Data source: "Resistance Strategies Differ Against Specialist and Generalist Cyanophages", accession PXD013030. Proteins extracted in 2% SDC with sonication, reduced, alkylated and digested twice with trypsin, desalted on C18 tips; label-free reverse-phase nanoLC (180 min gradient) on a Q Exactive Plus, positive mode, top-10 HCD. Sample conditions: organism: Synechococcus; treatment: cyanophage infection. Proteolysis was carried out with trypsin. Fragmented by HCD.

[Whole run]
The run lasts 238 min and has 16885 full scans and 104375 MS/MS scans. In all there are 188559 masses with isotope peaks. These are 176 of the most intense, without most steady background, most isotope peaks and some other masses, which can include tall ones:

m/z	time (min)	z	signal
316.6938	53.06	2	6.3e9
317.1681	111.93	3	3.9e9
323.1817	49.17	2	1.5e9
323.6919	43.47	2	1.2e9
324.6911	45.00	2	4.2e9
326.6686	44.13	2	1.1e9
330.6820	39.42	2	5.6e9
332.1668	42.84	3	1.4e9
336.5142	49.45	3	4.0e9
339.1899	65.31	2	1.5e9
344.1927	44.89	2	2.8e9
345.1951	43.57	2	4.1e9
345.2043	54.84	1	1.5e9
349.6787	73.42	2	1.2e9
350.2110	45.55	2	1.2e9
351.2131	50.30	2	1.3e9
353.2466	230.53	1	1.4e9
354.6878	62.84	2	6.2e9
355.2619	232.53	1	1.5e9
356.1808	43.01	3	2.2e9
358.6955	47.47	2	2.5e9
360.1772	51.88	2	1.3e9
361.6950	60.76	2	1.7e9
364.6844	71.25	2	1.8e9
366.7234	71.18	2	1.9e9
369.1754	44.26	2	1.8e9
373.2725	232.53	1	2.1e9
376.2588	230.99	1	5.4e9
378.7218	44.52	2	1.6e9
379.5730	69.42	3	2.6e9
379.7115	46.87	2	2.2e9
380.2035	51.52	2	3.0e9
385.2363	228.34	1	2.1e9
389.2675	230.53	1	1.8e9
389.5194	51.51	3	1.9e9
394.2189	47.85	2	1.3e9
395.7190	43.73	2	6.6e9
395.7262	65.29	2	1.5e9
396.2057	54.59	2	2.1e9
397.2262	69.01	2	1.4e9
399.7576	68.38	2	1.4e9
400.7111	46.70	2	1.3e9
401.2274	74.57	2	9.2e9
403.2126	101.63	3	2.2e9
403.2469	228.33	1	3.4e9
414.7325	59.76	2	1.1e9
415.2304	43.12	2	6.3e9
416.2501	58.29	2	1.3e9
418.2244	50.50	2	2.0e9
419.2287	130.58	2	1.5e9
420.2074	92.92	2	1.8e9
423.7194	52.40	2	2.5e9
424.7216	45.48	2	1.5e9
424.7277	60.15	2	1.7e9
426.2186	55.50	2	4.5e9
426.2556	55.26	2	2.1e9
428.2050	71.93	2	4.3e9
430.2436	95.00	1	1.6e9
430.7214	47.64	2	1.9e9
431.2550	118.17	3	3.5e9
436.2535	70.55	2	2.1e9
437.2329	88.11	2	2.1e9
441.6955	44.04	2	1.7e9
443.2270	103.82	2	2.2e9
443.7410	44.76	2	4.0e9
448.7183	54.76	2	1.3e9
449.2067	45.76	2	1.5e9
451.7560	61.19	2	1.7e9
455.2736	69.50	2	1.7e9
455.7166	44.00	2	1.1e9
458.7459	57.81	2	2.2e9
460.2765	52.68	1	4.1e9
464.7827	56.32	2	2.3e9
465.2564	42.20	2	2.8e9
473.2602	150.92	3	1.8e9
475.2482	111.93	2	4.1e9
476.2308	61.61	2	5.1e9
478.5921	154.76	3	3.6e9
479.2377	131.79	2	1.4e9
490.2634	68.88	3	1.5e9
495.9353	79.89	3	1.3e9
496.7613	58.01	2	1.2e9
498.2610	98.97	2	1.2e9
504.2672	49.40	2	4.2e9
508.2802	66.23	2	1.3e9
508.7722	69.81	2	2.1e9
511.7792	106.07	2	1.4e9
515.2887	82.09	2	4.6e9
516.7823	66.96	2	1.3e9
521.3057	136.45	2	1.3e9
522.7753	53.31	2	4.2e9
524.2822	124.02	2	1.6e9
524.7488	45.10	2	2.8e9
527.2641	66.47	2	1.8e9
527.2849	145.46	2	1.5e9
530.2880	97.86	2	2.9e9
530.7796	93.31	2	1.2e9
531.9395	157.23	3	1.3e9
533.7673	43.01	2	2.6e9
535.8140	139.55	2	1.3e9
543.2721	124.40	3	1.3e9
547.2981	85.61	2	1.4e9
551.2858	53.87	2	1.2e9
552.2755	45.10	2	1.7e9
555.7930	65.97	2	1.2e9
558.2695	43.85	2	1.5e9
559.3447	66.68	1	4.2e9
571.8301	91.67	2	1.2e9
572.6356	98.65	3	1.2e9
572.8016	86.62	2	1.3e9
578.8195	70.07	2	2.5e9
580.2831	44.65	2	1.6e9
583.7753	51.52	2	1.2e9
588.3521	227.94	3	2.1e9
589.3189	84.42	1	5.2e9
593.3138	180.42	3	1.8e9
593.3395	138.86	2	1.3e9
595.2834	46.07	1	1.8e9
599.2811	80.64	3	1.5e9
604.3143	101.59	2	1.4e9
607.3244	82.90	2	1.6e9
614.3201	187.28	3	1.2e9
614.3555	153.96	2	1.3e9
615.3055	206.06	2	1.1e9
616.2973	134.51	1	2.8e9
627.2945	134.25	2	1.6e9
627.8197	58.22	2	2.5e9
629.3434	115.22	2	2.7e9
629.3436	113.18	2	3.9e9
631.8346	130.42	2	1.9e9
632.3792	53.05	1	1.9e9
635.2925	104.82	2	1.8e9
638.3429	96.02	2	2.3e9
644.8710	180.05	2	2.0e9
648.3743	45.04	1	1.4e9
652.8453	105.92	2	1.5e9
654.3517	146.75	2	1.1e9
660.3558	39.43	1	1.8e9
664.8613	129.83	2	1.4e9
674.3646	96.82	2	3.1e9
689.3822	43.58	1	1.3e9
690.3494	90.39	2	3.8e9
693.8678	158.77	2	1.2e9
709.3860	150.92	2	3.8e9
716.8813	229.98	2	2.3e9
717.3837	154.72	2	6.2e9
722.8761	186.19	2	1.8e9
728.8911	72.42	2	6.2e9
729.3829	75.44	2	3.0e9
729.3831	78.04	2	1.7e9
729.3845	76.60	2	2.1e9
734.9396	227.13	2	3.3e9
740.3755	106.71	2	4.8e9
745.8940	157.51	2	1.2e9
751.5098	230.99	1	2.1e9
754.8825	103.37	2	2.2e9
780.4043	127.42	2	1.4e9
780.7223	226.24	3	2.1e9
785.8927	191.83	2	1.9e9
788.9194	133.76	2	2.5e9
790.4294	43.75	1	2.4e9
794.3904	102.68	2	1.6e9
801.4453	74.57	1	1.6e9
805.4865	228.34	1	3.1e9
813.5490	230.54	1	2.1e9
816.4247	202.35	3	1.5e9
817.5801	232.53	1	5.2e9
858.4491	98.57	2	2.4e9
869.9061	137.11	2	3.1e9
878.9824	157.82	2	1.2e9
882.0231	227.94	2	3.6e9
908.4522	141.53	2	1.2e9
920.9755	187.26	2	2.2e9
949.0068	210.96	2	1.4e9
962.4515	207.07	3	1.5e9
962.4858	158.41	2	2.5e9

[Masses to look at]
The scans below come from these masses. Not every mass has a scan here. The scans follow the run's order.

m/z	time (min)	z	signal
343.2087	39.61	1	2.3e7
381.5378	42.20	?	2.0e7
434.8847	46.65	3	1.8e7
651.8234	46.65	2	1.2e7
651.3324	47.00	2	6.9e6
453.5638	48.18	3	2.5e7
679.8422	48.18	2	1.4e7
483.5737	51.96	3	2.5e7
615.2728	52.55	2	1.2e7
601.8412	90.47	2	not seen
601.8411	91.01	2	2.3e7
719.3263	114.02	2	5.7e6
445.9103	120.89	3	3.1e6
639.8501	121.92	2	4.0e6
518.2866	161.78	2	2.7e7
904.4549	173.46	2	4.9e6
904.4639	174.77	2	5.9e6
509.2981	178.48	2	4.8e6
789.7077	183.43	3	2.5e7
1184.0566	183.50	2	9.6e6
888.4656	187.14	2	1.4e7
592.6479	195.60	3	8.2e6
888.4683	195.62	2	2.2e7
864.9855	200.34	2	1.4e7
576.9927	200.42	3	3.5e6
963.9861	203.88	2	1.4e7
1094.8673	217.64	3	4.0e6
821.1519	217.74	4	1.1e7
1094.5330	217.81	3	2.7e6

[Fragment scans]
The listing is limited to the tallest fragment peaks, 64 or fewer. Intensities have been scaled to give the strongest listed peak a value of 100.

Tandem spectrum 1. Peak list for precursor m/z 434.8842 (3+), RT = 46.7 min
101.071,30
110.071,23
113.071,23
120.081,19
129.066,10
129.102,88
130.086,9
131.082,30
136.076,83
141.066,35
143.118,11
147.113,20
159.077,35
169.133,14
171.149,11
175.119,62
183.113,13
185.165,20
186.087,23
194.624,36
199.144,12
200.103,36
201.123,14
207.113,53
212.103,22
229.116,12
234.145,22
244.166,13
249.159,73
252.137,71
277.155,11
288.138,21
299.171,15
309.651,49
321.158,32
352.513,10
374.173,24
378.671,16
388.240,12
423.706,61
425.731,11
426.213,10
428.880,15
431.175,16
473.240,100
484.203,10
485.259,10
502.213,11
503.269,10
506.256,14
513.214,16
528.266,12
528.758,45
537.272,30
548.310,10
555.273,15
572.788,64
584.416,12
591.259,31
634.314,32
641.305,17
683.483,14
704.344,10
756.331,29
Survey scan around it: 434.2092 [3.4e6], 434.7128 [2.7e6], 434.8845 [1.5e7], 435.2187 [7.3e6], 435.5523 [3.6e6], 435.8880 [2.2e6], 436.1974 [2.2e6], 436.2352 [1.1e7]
Peptide call: GTAQVVEN(deam)DGRR
Certainty: high, 99%
Assigned peaks:
101.071: immonium Q
131.082: a2
141.066: b2-18
159.077: b2
171.149: internal VV-28
175.119: y1
194.624: y3^2
199.144: internal VV
200.103: internal AQ
201.123: internal VE-28
212.103: b3-18
229.116: internal VE
252.137: y4^2
299.171: internal AQV
309.651: y5^2
374.173: y6^2
388.240: y3
423.706: y7^2
428.880: parent-18^3
473.240: y8^2
485.259: y4-18
503.269: y4
528.266: y9-18^2
528.758: y9-17^2
537.272: y9^2
572.788: y10^2

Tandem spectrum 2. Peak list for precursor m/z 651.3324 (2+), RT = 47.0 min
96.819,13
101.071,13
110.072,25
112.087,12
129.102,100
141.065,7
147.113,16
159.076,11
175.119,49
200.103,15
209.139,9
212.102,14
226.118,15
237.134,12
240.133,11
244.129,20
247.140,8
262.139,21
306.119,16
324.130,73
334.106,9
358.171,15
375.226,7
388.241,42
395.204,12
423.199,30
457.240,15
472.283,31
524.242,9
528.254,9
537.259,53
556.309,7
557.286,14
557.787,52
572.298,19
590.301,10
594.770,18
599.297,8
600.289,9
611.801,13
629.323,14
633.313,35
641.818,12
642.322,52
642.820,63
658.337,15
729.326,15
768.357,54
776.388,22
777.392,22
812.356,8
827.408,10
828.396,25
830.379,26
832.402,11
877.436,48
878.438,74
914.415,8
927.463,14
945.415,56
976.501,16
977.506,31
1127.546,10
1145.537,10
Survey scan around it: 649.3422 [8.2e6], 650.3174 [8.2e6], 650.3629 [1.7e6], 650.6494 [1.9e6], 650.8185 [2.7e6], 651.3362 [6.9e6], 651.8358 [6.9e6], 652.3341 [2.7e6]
Against scan 1, the neutral mass is about 0.98 Da lighter. Shared peaks include scan 1's b2, y1 and y3. Moved by the same mass, divided by the ion's charge: that scan's y10^2 to 572.298.
Peptide call: GTAQVVENDGRR
Certainty: high, 99%
Assigned peaks:
101.071: immonium Q
112.087: immonium R-17
141.065: b2-18
159.076: b2
175.119: y1
212.102: b3-18
358.171: b4
388.241: y3
457.240: b5
556.309: b6
572.298: y10^2
599.297: y5-18
600.289: y5-17
642.322: parent-18^2
642.820: parent-17^2
729.326: y6-17
827.408: y7-18
828.396: y7-17
914.415: b9
927.463: y8-17
1127.546: b11

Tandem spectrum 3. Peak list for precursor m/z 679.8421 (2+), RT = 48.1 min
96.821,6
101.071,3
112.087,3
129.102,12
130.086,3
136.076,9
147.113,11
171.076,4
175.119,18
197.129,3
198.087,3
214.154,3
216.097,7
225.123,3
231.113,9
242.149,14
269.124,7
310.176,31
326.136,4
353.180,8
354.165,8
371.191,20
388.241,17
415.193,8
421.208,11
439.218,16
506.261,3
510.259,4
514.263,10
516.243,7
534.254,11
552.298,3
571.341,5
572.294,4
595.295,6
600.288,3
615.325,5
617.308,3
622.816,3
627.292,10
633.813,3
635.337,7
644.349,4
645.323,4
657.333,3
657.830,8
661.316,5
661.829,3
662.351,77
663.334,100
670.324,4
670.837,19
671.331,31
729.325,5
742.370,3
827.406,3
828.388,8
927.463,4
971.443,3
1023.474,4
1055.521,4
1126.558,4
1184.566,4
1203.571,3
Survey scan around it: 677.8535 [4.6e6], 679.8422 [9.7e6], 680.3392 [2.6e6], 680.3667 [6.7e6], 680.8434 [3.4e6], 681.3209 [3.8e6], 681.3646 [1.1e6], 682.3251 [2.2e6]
Against scan 2, this peptide measures about 57.02 Da heavier. The peaks in common include that scan's y1, y3 and y10^2. Shifted by that mass: that scan's b2 to 216.097, b4 to 415.193, b5 to 514.263, b9 to 971.443, b11 to 1184.566.
Peptide call: (cam)-GTAQVVENDGRR
Certainty: fairly high, 85%
Assigned peaks:
101.071: immonium Q
112.087: immonium R-17
175.119: y1
198.087: b2-18
216.097: b2
269.124: b3-18
388.241: y3
415.193: b4
514.263: b5
572.294: y10^2
600.288: y5-17
617.308: y5
622.816: y11^2
670.837: parent-18^2
671.331: parent-17^2
729.325: y6-17
742.370: b7
827.406: y7-18
828.388: y7-17
927.463: y8-17
971.443: b9
1055.521: y9-17
1126.558: y10-17
1184.566: b11

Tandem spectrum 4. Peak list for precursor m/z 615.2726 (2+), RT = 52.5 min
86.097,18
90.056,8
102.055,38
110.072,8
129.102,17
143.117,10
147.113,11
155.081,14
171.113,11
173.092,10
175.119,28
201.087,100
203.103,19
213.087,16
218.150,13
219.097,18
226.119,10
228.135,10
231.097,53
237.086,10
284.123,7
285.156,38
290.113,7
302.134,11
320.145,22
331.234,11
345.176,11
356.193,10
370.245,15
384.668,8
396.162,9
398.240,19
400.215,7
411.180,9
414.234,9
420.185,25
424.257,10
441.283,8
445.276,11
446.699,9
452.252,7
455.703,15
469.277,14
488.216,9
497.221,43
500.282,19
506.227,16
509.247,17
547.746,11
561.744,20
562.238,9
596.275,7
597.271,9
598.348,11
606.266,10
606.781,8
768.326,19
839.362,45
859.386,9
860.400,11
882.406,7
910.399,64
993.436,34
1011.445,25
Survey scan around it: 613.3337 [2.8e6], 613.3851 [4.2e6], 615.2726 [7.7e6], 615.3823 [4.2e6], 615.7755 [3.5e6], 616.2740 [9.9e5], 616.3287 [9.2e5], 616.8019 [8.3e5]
Peptide call: SNHGLSGDAATEA
Certainty: high, 99%
Assigned peaks:
86.097: immonium L/I
90.056: y1
102.055: immonium E
110.072: immonium H
143.117: internal GL-28
155.081: internal AT-18
171.113: internal GL
173.092: internal AT
201.087: y2-18
203.103: internal TE-28
213.087: internal TE-18
219.097: y2
231.097: internal TE
302.134: y3-18
320.145: y3
384.668: b8^2
396.162: b4
411.180: b9-18^2
420.185: b9^2
446.699: b10-18^2
455.703: b10^2
497.221: b11-18^2
506.227: b11^2
509.247: b5
561.744: b12-18^2
562.238: b12-17^2
596.275: b6
606.266: parent-18^2
768.326: b8
839.362: b9
882.406: a10
910.399: b10
993.436: b11-18
1011.445: b11

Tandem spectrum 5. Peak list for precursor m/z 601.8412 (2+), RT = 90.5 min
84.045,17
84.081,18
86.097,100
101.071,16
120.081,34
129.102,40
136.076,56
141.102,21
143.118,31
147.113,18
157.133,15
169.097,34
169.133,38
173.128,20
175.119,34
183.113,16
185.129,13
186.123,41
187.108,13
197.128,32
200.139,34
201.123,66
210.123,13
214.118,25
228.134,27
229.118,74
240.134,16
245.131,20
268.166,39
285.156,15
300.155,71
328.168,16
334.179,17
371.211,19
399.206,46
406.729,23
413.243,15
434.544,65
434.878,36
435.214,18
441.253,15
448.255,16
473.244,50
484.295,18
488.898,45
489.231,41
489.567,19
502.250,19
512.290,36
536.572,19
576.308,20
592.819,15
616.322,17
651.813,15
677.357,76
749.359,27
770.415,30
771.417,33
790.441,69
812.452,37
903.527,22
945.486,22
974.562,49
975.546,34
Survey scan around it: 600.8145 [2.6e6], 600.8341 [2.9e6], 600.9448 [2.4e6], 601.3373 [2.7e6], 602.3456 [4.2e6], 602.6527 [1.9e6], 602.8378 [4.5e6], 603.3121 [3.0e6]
Peptide call: VEALLTQTATR
Certainty: high, 99%
Assigned peaks:
84.045: immonium E-18
86.097: immonium L/I
101.071: immonium Q
175.119: y1
201.123: a2
229.118: b2
300.155: b3
413.243: b4
448.255: y4
576.308: y5
677.357: y6
790.441: y7
903.527: y8
974.562: y9

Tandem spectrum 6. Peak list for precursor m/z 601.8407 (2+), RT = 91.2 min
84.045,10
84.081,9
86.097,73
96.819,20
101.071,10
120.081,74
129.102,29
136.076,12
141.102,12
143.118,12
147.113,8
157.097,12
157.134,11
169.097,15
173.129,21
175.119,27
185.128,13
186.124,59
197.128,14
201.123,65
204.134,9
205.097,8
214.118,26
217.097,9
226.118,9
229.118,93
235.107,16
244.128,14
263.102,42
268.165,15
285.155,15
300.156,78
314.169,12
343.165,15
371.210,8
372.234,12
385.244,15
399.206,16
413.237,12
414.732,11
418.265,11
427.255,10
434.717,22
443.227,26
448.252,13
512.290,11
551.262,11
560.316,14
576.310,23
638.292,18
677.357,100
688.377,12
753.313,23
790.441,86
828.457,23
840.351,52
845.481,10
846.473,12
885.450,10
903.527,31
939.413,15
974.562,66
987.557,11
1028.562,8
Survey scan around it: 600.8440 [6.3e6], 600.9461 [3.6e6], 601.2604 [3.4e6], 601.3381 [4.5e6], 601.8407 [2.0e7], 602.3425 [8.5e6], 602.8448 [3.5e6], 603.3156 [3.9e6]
The same precursor as scan 5. The peaks in common include scan 5's b4, y1, y4, y5, y6, y7, y8 and y9.
Peptide call: VEALLTQTATR
Certainty: high, 99%
Assigned peaks:
84.045: immonium E-18
86.097: immonium L/I
101.071: immonium Q
157.134: internal AL-28
175.119: y1
185.128: internal AL
201.123: a2
229.118: b2
300.156: b3
314.169: internal EAL
385.244: a4
413.237: b4
427.255: internal EALL
448.252: y4
576.310: y5
677.357: y6
790.441: y7
903.527: y8
974.562: y9
1028.562: b10

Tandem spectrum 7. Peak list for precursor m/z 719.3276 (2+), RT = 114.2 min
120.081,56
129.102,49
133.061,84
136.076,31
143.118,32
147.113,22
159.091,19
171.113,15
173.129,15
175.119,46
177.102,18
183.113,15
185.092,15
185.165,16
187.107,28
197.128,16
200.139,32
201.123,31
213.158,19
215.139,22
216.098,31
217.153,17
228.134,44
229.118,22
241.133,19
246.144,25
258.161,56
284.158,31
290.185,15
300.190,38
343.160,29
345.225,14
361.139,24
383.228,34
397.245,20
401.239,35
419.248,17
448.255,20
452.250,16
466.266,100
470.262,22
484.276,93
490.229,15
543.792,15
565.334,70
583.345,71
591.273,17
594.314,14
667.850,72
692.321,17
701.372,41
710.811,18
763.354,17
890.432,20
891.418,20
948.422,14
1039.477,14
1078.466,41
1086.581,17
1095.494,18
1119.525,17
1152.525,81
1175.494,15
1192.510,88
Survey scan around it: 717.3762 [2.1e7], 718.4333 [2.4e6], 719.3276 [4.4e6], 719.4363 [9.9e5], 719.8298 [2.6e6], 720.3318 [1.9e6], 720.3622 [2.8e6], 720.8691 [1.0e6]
Peptide call: GGLDFTKDDENIN
Certainty: high, 99%
Assigned peaks:
120.081: immonium F
133.061: y1
200.139: a3
228.134: b3
229.118: y2-17
246.144: y2
343.160: b4
490.229: b5
591.273: b6
710.811: parent-17^2
948.422: y8
1078.466: b10
1095.494: y9
1175.494: b11-17
1192.510: b11

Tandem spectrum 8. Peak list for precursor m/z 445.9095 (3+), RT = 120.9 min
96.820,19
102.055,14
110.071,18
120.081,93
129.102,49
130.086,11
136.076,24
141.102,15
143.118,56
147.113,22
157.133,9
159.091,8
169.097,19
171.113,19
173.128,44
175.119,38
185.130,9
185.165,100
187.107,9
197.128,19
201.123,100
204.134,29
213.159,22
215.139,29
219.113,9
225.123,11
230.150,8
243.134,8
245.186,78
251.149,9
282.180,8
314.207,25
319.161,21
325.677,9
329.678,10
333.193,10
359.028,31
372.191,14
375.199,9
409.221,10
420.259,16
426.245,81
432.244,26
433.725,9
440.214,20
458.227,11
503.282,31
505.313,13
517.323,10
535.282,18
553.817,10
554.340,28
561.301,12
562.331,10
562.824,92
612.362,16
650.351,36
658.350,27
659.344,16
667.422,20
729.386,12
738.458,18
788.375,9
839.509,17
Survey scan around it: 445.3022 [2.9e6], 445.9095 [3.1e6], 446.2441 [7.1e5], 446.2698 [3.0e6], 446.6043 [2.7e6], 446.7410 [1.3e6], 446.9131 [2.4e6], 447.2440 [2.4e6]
Peptide call: (cam)-LWLHAPSVAER
Certainty: low, 40%
Assigned peaks:
102.055: immonium E
110.071: immonium H
143.118: a1
159.091: immonium W
171.113: b1
175.119: y1
329.678: y6^2
375.199: y3
433.725: y8^2
561.301: y5
658.350: y6
729.386: y7

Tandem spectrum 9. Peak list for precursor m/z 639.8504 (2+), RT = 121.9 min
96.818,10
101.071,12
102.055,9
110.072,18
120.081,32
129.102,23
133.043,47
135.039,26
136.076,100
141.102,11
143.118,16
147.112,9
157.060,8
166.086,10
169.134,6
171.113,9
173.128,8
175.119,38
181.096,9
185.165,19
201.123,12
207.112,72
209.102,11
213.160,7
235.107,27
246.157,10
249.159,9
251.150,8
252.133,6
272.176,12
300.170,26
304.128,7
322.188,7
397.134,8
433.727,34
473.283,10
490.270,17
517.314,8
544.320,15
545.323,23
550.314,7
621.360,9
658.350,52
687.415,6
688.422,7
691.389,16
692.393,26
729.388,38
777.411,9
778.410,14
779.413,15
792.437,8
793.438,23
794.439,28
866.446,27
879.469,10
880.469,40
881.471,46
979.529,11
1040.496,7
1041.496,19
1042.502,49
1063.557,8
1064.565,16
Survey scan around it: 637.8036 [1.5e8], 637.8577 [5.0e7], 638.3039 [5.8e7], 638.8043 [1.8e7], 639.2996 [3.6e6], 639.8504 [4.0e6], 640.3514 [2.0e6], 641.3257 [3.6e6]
Peptide call: LWLHAPSVAER
Certainty: high, 99%
Assigned peaks:
102.055: immonium E
110.072: immonium H
175.119: y1
272.176: a2
300.170: b2
322.188: internal LHA
433.727: y8^2
490.270: y9^2
550.314: b4
658.350: y6
729.388: y7
866.446: y8
979.529: y9

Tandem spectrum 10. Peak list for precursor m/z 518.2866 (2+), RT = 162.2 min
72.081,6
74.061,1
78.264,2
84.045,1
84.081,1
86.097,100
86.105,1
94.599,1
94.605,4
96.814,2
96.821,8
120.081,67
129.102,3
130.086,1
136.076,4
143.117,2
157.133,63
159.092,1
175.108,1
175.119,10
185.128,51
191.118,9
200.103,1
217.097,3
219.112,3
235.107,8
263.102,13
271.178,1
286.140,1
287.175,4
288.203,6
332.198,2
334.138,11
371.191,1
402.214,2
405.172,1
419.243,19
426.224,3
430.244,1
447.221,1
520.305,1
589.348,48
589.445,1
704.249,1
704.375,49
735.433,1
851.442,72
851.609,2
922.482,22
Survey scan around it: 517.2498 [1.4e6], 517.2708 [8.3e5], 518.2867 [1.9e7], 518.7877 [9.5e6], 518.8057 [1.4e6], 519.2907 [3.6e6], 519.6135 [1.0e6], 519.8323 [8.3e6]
Peptide call: LAFDAVMLR
Certainty: high, 99%
Assigned peaks:
72.081: immonium V
86.097: immonium L/I
120.081: immonium F
157.133: a2
175.119: y1
185.128: b2
191.118: internal AF-28
219.112: internal AF
235.107: internal FD-28
263.102: internal FD
271.178: y2-17
286.140: internal DAV
288.203: y2
332.198: b3
334.138: internal AFD
402.214: y3-17
419.243: y3
426.224: y7^2
447.221: b4
589.348: y5
704.375: y6
851.442: y7
922.482: y8

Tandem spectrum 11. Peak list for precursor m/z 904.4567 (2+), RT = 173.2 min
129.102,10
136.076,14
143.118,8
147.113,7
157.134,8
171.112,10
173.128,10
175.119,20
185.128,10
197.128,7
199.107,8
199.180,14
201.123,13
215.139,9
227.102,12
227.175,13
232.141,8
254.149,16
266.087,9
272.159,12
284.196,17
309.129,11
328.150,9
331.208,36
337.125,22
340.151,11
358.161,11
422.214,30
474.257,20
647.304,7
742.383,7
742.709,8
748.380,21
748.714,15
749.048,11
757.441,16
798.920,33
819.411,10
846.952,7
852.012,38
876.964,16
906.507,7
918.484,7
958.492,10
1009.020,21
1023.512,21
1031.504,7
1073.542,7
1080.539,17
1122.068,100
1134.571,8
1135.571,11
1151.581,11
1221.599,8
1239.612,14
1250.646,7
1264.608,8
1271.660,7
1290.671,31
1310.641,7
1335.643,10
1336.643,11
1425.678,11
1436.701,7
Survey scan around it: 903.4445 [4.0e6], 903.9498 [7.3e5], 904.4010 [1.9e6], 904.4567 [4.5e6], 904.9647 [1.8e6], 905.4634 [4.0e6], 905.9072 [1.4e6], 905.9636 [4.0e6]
Peptide call: RSNLFMRAASAEELGR
Certainty: very low, 25%
Close rivals: SEM(diox)LLLM(ox)GQLGIPTEK (very low, 15%)
Another sequence also explains some of the peaks.
Assigned peaks for the leading candidate:
175.119: y1
232.141: y2
958.492: b8-18
1134.571: b10
1135.571: b10 M+1

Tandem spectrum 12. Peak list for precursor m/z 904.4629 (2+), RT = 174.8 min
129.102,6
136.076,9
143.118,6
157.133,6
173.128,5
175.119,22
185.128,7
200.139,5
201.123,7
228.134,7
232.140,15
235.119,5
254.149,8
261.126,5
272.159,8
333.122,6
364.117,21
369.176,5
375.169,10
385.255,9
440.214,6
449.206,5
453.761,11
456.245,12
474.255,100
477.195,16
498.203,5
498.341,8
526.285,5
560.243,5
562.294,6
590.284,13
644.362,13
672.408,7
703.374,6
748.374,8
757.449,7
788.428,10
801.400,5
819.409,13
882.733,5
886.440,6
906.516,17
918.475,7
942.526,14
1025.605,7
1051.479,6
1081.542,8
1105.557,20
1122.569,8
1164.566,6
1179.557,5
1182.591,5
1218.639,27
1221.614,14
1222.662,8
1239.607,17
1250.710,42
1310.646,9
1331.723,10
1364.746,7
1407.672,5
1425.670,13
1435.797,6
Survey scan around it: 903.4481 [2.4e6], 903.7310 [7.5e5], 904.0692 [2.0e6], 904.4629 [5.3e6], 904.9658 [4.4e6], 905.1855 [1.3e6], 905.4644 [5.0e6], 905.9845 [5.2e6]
Peptide call: SEM(ox)LLLM(diox)GQLGIPTEK
Certainty: fairly high, 90%
Assigned peaks:
129.102: y1-18
364.117: b3
456.245: y4-18
474.255: y4
526.285: b5-64
562.294: a5
590.284: b5
644.362: y6
703.374: b6
757.449: y7
942.526: y9
1051.479: b9
1105.557: y10
1164.566: b10
1218.639: y11
1331.723: y12

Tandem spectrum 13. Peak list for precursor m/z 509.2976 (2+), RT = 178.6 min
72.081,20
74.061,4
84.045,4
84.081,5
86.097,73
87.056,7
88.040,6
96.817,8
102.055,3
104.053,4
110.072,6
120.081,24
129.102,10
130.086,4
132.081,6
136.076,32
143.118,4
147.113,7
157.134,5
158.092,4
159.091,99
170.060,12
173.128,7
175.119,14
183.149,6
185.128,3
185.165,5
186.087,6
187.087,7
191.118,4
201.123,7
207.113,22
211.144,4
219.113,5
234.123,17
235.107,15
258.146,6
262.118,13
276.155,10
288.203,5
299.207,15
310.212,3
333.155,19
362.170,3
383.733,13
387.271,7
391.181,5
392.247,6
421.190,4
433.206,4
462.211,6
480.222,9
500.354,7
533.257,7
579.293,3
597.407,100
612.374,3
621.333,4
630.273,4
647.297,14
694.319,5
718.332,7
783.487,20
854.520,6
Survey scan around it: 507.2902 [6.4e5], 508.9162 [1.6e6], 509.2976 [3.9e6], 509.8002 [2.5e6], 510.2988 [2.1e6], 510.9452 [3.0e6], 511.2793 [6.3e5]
Peptide call: YAWPIVLR
Certainty: high, 99%
Assigned peaks:
72.081: immonium V
86.097: immonium L/I
136.076: immonium Y
158.092: y1-17
159.091: immonium W
175.119: y1
183.149: internal PI-28
207.113: a2
211.144: internal PI
235.107: b2
288.203: y2
299.207: y5^2
310.212: internal PIV
383.733: y6-17^2
387.271: y3
392.247: y6^2
421.190: b3
500.354: y4
597.407: y5
783.487: y6
854.520: y7

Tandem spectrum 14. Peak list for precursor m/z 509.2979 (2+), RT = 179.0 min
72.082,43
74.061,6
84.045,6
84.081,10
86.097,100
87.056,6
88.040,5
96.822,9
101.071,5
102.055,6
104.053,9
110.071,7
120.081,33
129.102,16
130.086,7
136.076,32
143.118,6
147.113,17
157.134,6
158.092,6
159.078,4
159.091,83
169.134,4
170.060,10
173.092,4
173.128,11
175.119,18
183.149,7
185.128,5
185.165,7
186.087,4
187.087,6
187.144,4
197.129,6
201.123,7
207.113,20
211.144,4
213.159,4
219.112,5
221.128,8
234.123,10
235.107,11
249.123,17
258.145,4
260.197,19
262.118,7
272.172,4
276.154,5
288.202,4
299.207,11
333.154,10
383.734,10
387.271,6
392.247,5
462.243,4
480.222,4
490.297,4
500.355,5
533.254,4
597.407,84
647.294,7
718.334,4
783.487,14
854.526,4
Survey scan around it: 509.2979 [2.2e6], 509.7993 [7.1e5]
The same precursor as scan 13 and at about the same time. Shared peaks include scan 13's y2, y3, y4, y5, y5^2, y6, y6^2 and y7.
Peptide call: YAWPIVLR
Certainty: high, 99%
Assigned peaks:
72.082: immonium V
86.097: immonium L/I
136.076: immonium Y
158.092: y1-17
159.091: immonium W
175.119: y1
183.149: internal PI-28
185.165: internal IV-28
207.113: a2
211.144: internal PI
213.159: internal IV
235.107: b2
288.202: y2
299.207: y5^2
383.734: y6-17^2
387.271: y3
392.247: y6^2
500.355: y4
597.407: y5
783.487: y6
854.526: y7

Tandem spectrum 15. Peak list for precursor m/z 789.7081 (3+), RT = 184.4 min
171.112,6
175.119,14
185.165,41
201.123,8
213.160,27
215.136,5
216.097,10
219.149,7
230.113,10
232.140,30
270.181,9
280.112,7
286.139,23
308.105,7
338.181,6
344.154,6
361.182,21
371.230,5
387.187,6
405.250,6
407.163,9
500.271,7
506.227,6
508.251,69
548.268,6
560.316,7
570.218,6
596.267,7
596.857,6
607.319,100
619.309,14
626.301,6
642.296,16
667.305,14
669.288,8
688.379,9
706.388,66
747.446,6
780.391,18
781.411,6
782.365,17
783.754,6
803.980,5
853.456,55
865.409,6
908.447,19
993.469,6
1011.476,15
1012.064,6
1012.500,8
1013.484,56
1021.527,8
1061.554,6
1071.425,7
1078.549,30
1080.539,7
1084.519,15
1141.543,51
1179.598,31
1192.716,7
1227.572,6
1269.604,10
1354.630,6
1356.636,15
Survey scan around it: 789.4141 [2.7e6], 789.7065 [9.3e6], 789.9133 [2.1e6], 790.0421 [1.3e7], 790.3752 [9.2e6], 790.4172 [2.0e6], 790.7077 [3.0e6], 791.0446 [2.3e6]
Peptide call: IVGYDAYTQSQGAC(cam)FVVFEGR
Certainty: high, 99%
Assigned peaks:
175.119: y1
185.165: a2
213.160: b2
216.097: internal QS
230.113: internal TQ
232.140: y2
270.181: b3
280.112: internal C(cam)F-28
308.105: internal C(cam)F
344.154: y3-17
361.182: y3
508.251: y4
548.268: b5
607.319: y5
619.309: b6
626.301: y11-18^2
688.379: y6-18
706.388: y6
782.365: b7
853.456: y7
865.409: b8-18
993.469: b9-18
1011.476: b9
1013.484: y8
1084.519: y9
1141.543: y10
1269.604: y11
1354.630: b13
1356.636: y12
Apparently also in the isolation window: GLDLTGLQIAEEYR (2+), giving b2 171.112, b3 286.139, y2 338.181, b5 500.271, y4 596.267, y5 667.305, y6 780.391, y7 908.447, y8 1021.527, y9 1078.549, y10 1179.598

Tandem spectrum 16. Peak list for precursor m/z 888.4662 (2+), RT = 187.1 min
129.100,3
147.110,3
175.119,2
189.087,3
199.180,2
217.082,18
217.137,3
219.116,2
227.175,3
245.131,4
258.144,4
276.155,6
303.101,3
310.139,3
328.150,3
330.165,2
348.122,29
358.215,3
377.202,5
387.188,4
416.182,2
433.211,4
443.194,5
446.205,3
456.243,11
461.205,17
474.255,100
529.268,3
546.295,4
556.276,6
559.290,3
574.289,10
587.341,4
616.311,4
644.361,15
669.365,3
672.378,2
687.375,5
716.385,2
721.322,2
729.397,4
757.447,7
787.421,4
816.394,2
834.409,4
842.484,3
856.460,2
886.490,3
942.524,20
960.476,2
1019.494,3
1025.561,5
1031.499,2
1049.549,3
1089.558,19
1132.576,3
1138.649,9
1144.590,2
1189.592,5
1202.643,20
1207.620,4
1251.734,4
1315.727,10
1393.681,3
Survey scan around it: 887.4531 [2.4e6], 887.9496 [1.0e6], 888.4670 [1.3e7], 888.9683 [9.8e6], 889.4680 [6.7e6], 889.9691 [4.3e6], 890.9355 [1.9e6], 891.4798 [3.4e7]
Relative to scan 12, this peptide measures about 31.99 Da lighter. Recurring here: that scan's y4, y6, y7 and y9. Shifted by that mass: that scan's b9 to 1019.494, b10 to 1132.576.
Peptide call: SEMLLLM(ox)GQLGIPTEK
Certainty: high, 99%
Assigned peaks:
147.110: y1
189.087: a2
199.180: internal LL-28
217.082: b2
217.137: internal ML-28
227.175: internal LL
245.131: internal ML
258.144: y2-18
276.155: y2
310.139: internal PTE-18
328.150: internal PTE
348.122: b3
358.215: internal MLL
377.202: y3
433.211: a4
443.194: b4-18
446.205: internal LM(ox)GQ
456.243: y4-18
461.205: b4
474.255: y4
546.295: a5
556.276: b5-18
574.289: b5
587.341: y5
644.361: y6
669.365: b6-18
687.375: b6
757.447: y7
816.394: b7-18
834.409: b7
942.524: y9
1019.494: b9
1025.561: y10-64
1089.558: y10
1132.576: b10
1138.649: y11-64
1189.592: b11
1202.643: y11
1251.734: y12-64
1315.727: y12

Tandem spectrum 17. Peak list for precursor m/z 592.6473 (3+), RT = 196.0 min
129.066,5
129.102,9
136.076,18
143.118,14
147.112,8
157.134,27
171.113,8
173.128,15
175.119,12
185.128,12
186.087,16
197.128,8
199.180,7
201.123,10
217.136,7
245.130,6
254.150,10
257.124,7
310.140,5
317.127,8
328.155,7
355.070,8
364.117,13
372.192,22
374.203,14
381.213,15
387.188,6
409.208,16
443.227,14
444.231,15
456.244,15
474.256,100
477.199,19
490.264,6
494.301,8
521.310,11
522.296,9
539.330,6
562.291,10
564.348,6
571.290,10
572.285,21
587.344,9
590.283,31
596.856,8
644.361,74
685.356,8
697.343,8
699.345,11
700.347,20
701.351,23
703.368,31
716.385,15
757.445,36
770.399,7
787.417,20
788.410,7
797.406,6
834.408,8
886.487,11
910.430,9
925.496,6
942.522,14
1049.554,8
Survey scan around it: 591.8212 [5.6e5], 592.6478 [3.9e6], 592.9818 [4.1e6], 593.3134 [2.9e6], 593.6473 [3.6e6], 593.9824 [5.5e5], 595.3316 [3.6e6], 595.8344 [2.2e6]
The same neutral mass as scan 16, in a different charge state, but 9 min later. A modification may sit on another residue here, which would move the fragments between the two sites. Shared peaks include that scan's b7, y1, y4, y5, y6, y7 and y9.
Peptide call: SEM(ox)LLLMGQLGIPTEK
Certainty: high, 99%
Assigned peaks:
129.102: y1-18
143.118: internal LG-28
147.112: y1
171.113: internal LG
186.087: internal GQ
217.136: internal LM-28
245.130: internal LM
317.127: internal MGQ
364.117: b3
456.244: y4-18
474.256: y4
477.199: b4
562.291: a5
587.344: y5
590.283: b5
644.361: y6
685.356: b6-18
703.368: b6
757.445: y7
834.408: b7
925.496: y9-17
942.522: y9
Apparently also in the isolation window: ALSIDAGTYVAGFSHLR (3+), giving y1 175.119, b2 185.128, y6 716.385, y7 787.417, y8 886.487, y9 1049.554

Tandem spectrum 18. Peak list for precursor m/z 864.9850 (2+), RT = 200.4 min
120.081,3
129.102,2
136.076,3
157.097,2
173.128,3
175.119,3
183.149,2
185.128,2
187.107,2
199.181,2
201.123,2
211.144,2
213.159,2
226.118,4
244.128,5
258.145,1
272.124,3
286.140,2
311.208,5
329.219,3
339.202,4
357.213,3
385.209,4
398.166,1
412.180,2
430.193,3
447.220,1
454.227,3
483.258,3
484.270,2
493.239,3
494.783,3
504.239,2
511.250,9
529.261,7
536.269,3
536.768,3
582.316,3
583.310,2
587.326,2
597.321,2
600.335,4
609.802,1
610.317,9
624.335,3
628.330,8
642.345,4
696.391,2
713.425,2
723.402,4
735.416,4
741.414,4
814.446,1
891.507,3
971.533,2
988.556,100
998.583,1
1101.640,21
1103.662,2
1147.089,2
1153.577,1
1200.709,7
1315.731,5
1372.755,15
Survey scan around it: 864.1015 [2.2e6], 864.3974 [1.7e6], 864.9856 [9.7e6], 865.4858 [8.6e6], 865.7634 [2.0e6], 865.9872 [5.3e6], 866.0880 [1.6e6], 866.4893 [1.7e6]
Peptide call: VGSIGDVIPGVQTFALR
Certainty: high, 99%
Assigned peaks:
120.081: immonium F
129.102: a2
157.097: b2
173.128: internal SI-28
175.119: y1
183.149: internal IP-28
185.128: internal AL
201.123: internal SI
211.144: internal IP
213.159: internal VI
226.118: b3-18
244.128: b3
258.145: internal GSI
272.124: internal GDV
286.140: internal IGD
329.219: a4
339.202: b4-18
357.213: b4
385.209: internal IGDV
483.258: internal PGVQT
494.783: y9^2
511.250: b6-18
529.261: b6
600.335: a7
610.317: b7-18
628.330: b7
723.402: b8-18
735.416: y6
741.414: b8
891.507: y8
971.533: y9-17
988.556: y9
1101.640: y10
1200.709: y11
1315.731: y12
1372.755: y13

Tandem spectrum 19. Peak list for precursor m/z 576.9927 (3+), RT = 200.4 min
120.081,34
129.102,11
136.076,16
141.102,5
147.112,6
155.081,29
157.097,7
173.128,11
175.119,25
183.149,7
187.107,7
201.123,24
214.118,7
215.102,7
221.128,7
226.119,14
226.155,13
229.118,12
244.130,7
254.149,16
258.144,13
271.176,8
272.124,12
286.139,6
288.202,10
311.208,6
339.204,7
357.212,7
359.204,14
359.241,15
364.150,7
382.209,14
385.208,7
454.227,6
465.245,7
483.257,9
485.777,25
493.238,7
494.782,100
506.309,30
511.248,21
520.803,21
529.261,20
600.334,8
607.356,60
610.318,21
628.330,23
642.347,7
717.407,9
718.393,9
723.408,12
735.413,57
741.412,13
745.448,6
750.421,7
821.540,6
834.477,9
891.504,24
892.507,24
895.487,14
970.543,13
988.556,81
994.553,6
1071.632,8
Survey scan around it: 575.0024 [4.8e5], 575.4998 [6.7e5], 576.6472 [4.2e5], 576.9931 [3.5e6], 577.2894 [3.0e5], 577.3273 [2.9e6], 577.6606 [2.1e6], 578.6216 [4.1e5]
The same neutral mass as scan 18, in a different charge state and at about the same time. Shared peaks include that scan's b6, b7, b8, y1, y6, y8, y9 and y9^2.
Peptide call: VGSIGDVIPGVQTFALR
Certainty: high, 99%
Assigned peaks:
120.081: immonium F
129.102: a2
155.081: internal PG
157.097: b2
173.128: internal SI-28
175.119: y1
187.107: internal DV-28
201.123: internal SI
215.102: internal DV
226.119: b3-18
244.130: b3
254.149: internal PGV
258.144: internal GSI
271.176: y2-17
272.124: internal GDV
286.139: internal IGD
288.202: y2
339.204: b4-18
357.212: b4
359.204: y6-18^2
359.241: y3
382.209: internal PGVQ
385.208: internal IGDV
483.257: internal PGVQT
485.777: y9-18^2
494.782: y9^2
506.309: y4
511.248: b6-18
529.261: b6
600.334: a7
607.356: y5
610.318: b7-18
628.330: b7
717.407: y6-18
718.393: y6-17
723.408: b8-18
735.413: y6
741.412: b8
834.477: y7
891.504: y8
892.507: y8 M+1
895.487: b10
970.543: y9-18
988.556: y9
994.553: b11

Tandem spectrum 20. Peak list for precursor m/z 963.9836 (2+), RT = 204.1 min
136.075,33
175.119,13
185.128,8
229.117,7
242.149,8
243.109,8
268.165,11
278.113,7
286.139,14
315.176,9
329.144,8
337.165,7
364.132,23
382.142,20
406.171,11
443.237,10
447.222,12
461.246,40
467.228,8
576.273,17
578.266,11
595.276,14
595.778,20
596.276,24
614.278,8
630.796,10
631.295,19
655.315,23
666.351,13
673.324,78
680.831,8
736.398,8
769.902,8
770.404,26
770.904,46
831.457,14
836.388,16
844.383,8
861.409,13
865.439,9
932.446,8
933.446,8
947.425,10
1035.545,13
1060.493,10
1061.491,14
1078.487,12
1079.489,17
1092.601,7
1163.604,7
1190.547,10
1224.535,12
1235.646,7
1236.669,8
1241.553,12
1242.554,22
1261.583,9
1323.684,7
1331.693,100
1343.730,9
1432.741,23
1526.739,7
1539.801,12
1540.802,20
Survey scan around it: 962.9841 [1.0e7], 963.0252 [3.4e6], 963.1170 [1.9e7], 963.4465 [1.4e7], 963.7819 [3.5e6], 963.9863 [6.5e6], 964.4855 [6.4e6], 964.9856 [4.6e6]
Peptide call: MSYLTPAQAVEYGLIDR
Certainty: high, 99%
Assigned peaks:
136.075: immonium Y
175.119: y1
364.132: b3-18
382.142: b3
578.266: b5-18
596.276: b5
666.351: y12^2
736.398: y6
865.439: y7
1035.545: y9
1163.604: y10
1331.693: y12
1432.741: y13

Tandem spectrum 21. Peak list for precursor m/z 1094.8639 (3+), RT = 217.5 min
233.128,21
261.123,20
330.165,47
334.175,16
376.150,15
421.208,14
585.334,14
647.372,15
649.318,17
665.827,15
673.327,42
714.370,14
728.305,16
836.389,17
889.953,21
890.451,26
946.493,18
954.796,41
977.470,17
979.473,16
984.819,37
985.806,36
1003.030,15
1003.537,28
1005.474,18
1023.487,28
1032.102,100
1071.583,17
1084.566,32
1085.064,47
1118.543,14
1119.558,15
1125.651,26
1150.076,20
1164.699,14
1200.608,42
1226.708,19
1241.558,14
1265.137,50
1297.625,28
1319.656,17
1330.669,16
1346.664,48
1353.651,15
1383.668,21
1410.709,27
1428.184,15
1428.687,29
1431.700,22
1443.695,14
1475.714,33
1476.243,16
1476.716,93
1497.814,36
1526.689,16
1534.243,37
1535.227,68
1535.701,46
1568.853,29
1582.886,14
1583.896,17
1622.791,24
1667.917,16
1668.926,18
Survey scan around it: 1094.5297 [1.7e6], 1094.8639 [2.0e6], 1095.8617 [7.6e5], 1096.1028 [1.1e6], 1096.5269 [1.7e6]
Peptide call: TLDPYYETMYILRPDIPEEEVESHLTK at M+1
Certainty: high, 99%
Assigned peaks:
330.165: b3
376.150: internal DPY
585.334: y5
649.318: y11^2
714.370: y6
889.953: y15^2
890.451: y15^2 M+1
946.493: y16^2
984.819: y24^3
1003.030: y17^2
1003.537: y17^2 M+1
1084.566: y18^2
1085.064: y18^2 M+1
1150.076: y19^2
1200.608: y20^2
1265.137: y21^2
1297.625: y11
1346.664: y22^2
1410.709: y12
1428.184: y23^2
1428.687: y23^2 M+1
1476.716: y24^2
1534.243: y25^2
1622.791: y14

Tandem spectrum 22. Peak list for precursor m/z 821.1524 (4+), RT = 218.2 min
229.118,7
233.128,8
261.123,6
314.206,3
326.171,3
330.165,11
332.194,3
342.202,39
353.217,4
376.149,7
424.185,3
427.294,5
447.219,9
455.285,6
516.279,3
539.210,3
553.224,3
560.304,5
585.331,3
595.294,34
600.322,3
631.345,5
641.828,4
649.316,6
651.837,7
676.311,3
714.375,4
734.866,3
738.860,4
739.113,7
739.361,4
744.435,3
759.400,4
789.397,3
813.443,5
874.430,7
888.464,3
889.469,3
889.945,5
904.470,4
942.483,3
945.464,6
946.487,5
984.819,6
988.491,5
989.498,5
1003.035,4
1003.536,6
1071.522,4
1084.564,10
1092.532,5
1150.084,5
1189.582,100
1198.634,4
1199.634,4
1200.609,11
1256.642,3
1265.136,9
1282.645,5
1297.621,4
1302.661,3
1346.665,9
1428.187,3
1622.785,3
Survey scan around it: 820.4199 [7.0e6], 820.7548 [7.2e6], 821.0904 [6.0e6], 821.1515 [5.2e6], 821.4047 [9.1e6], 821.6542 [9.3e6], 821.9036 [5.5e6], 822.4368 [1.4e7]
Peptide call: TLDPYYETMYILRPDIPEEEVESHLTK
Certainty: high, 99%
Assigned peaks:
326.171: internal LDP
330.165: b3
376.149: internal DPY
424.185: internal PYY
539.210: internal DPYY
553.224: internal PYYE
585.331: y5
649.316: y11^2
714.375: y6
738.860: y24^4
739.113: y24^4 M+1
739.361: y24^4 M+2
813.443: y7
889.945: y15^2
942.483: y8
946.487: y16^2
984.819: y24^3
1003.035: y17^2
1003.536: y17^2 M+1
1071.522: y9
1084.564: y18^2
1150.084: y19^2
1200.609: y20^2
1265.136: y21^2
1297.621: y11
1346.665: y22^2
1428.187: y23^2
1622.785: y14

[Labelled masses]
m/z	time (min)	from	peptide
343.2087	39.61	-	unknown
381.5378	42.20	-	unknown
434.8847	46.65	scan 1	GTAQVVEN(deam)DGRR
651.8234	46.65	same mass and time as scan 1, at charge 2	GTAQVVEN(deam)DGRR
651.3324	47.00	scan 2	GTAQVVENDGRR
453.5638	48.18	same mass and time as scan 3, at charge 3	(cam)-GTAQVVENDGRR
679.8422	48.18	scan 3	(cam)-GTAQVVENDGRR
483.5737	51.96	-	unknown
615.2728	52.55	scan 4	SNHGLSGDAATEA
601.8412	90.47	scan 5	VEALLTQTATR
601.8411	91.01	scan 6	VEALLTQTATR
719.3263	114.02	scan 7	GGLDFTKDDENIN
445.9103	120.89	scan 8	(cam)-LWLHAPSVAER (only a guess)
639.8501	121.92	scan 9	LWLHAPSVAER
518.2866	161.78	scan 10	LAFDAVMLR
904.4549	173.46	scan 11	RSNLFMRAASAEELGR (only a guess)
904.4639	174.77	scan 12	SEM(ox)LLLM(diox)GQLGIPTEK
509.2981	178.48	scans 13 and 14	YAWPIVLR
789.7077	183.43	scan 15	IVGYDAYTQSQGAC(cam)FVVFEGR
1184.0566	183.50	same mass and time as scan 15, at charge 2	IVGYDAYTQSQGAC(cam)FVVFEGR
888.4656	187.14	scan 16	SEMLLLM(ox)GQLGIPTEK
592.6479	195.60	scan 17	SEM(ox)LLLMGQLGIPTEK
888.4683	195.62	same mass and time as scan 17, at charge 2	SEM(ox)LLLMGQLGIPTEK
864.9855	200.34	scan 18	VGSIGDVIPGVQTFALR
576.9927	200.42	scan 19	VGSIGDVIPGVQTFALR
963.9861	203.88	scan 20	MSYLTPAQAVEYGLIDR
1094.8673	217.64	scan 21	TLDPYYETMYILRPDIPEEEVESHLTK at M+1
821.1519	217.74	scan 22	TLDPYYETMYILRPDIPEEEVESHLTK
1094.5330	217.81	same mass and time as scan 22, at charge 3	TLDPYYETMYILRPDIPEEEVESHLTK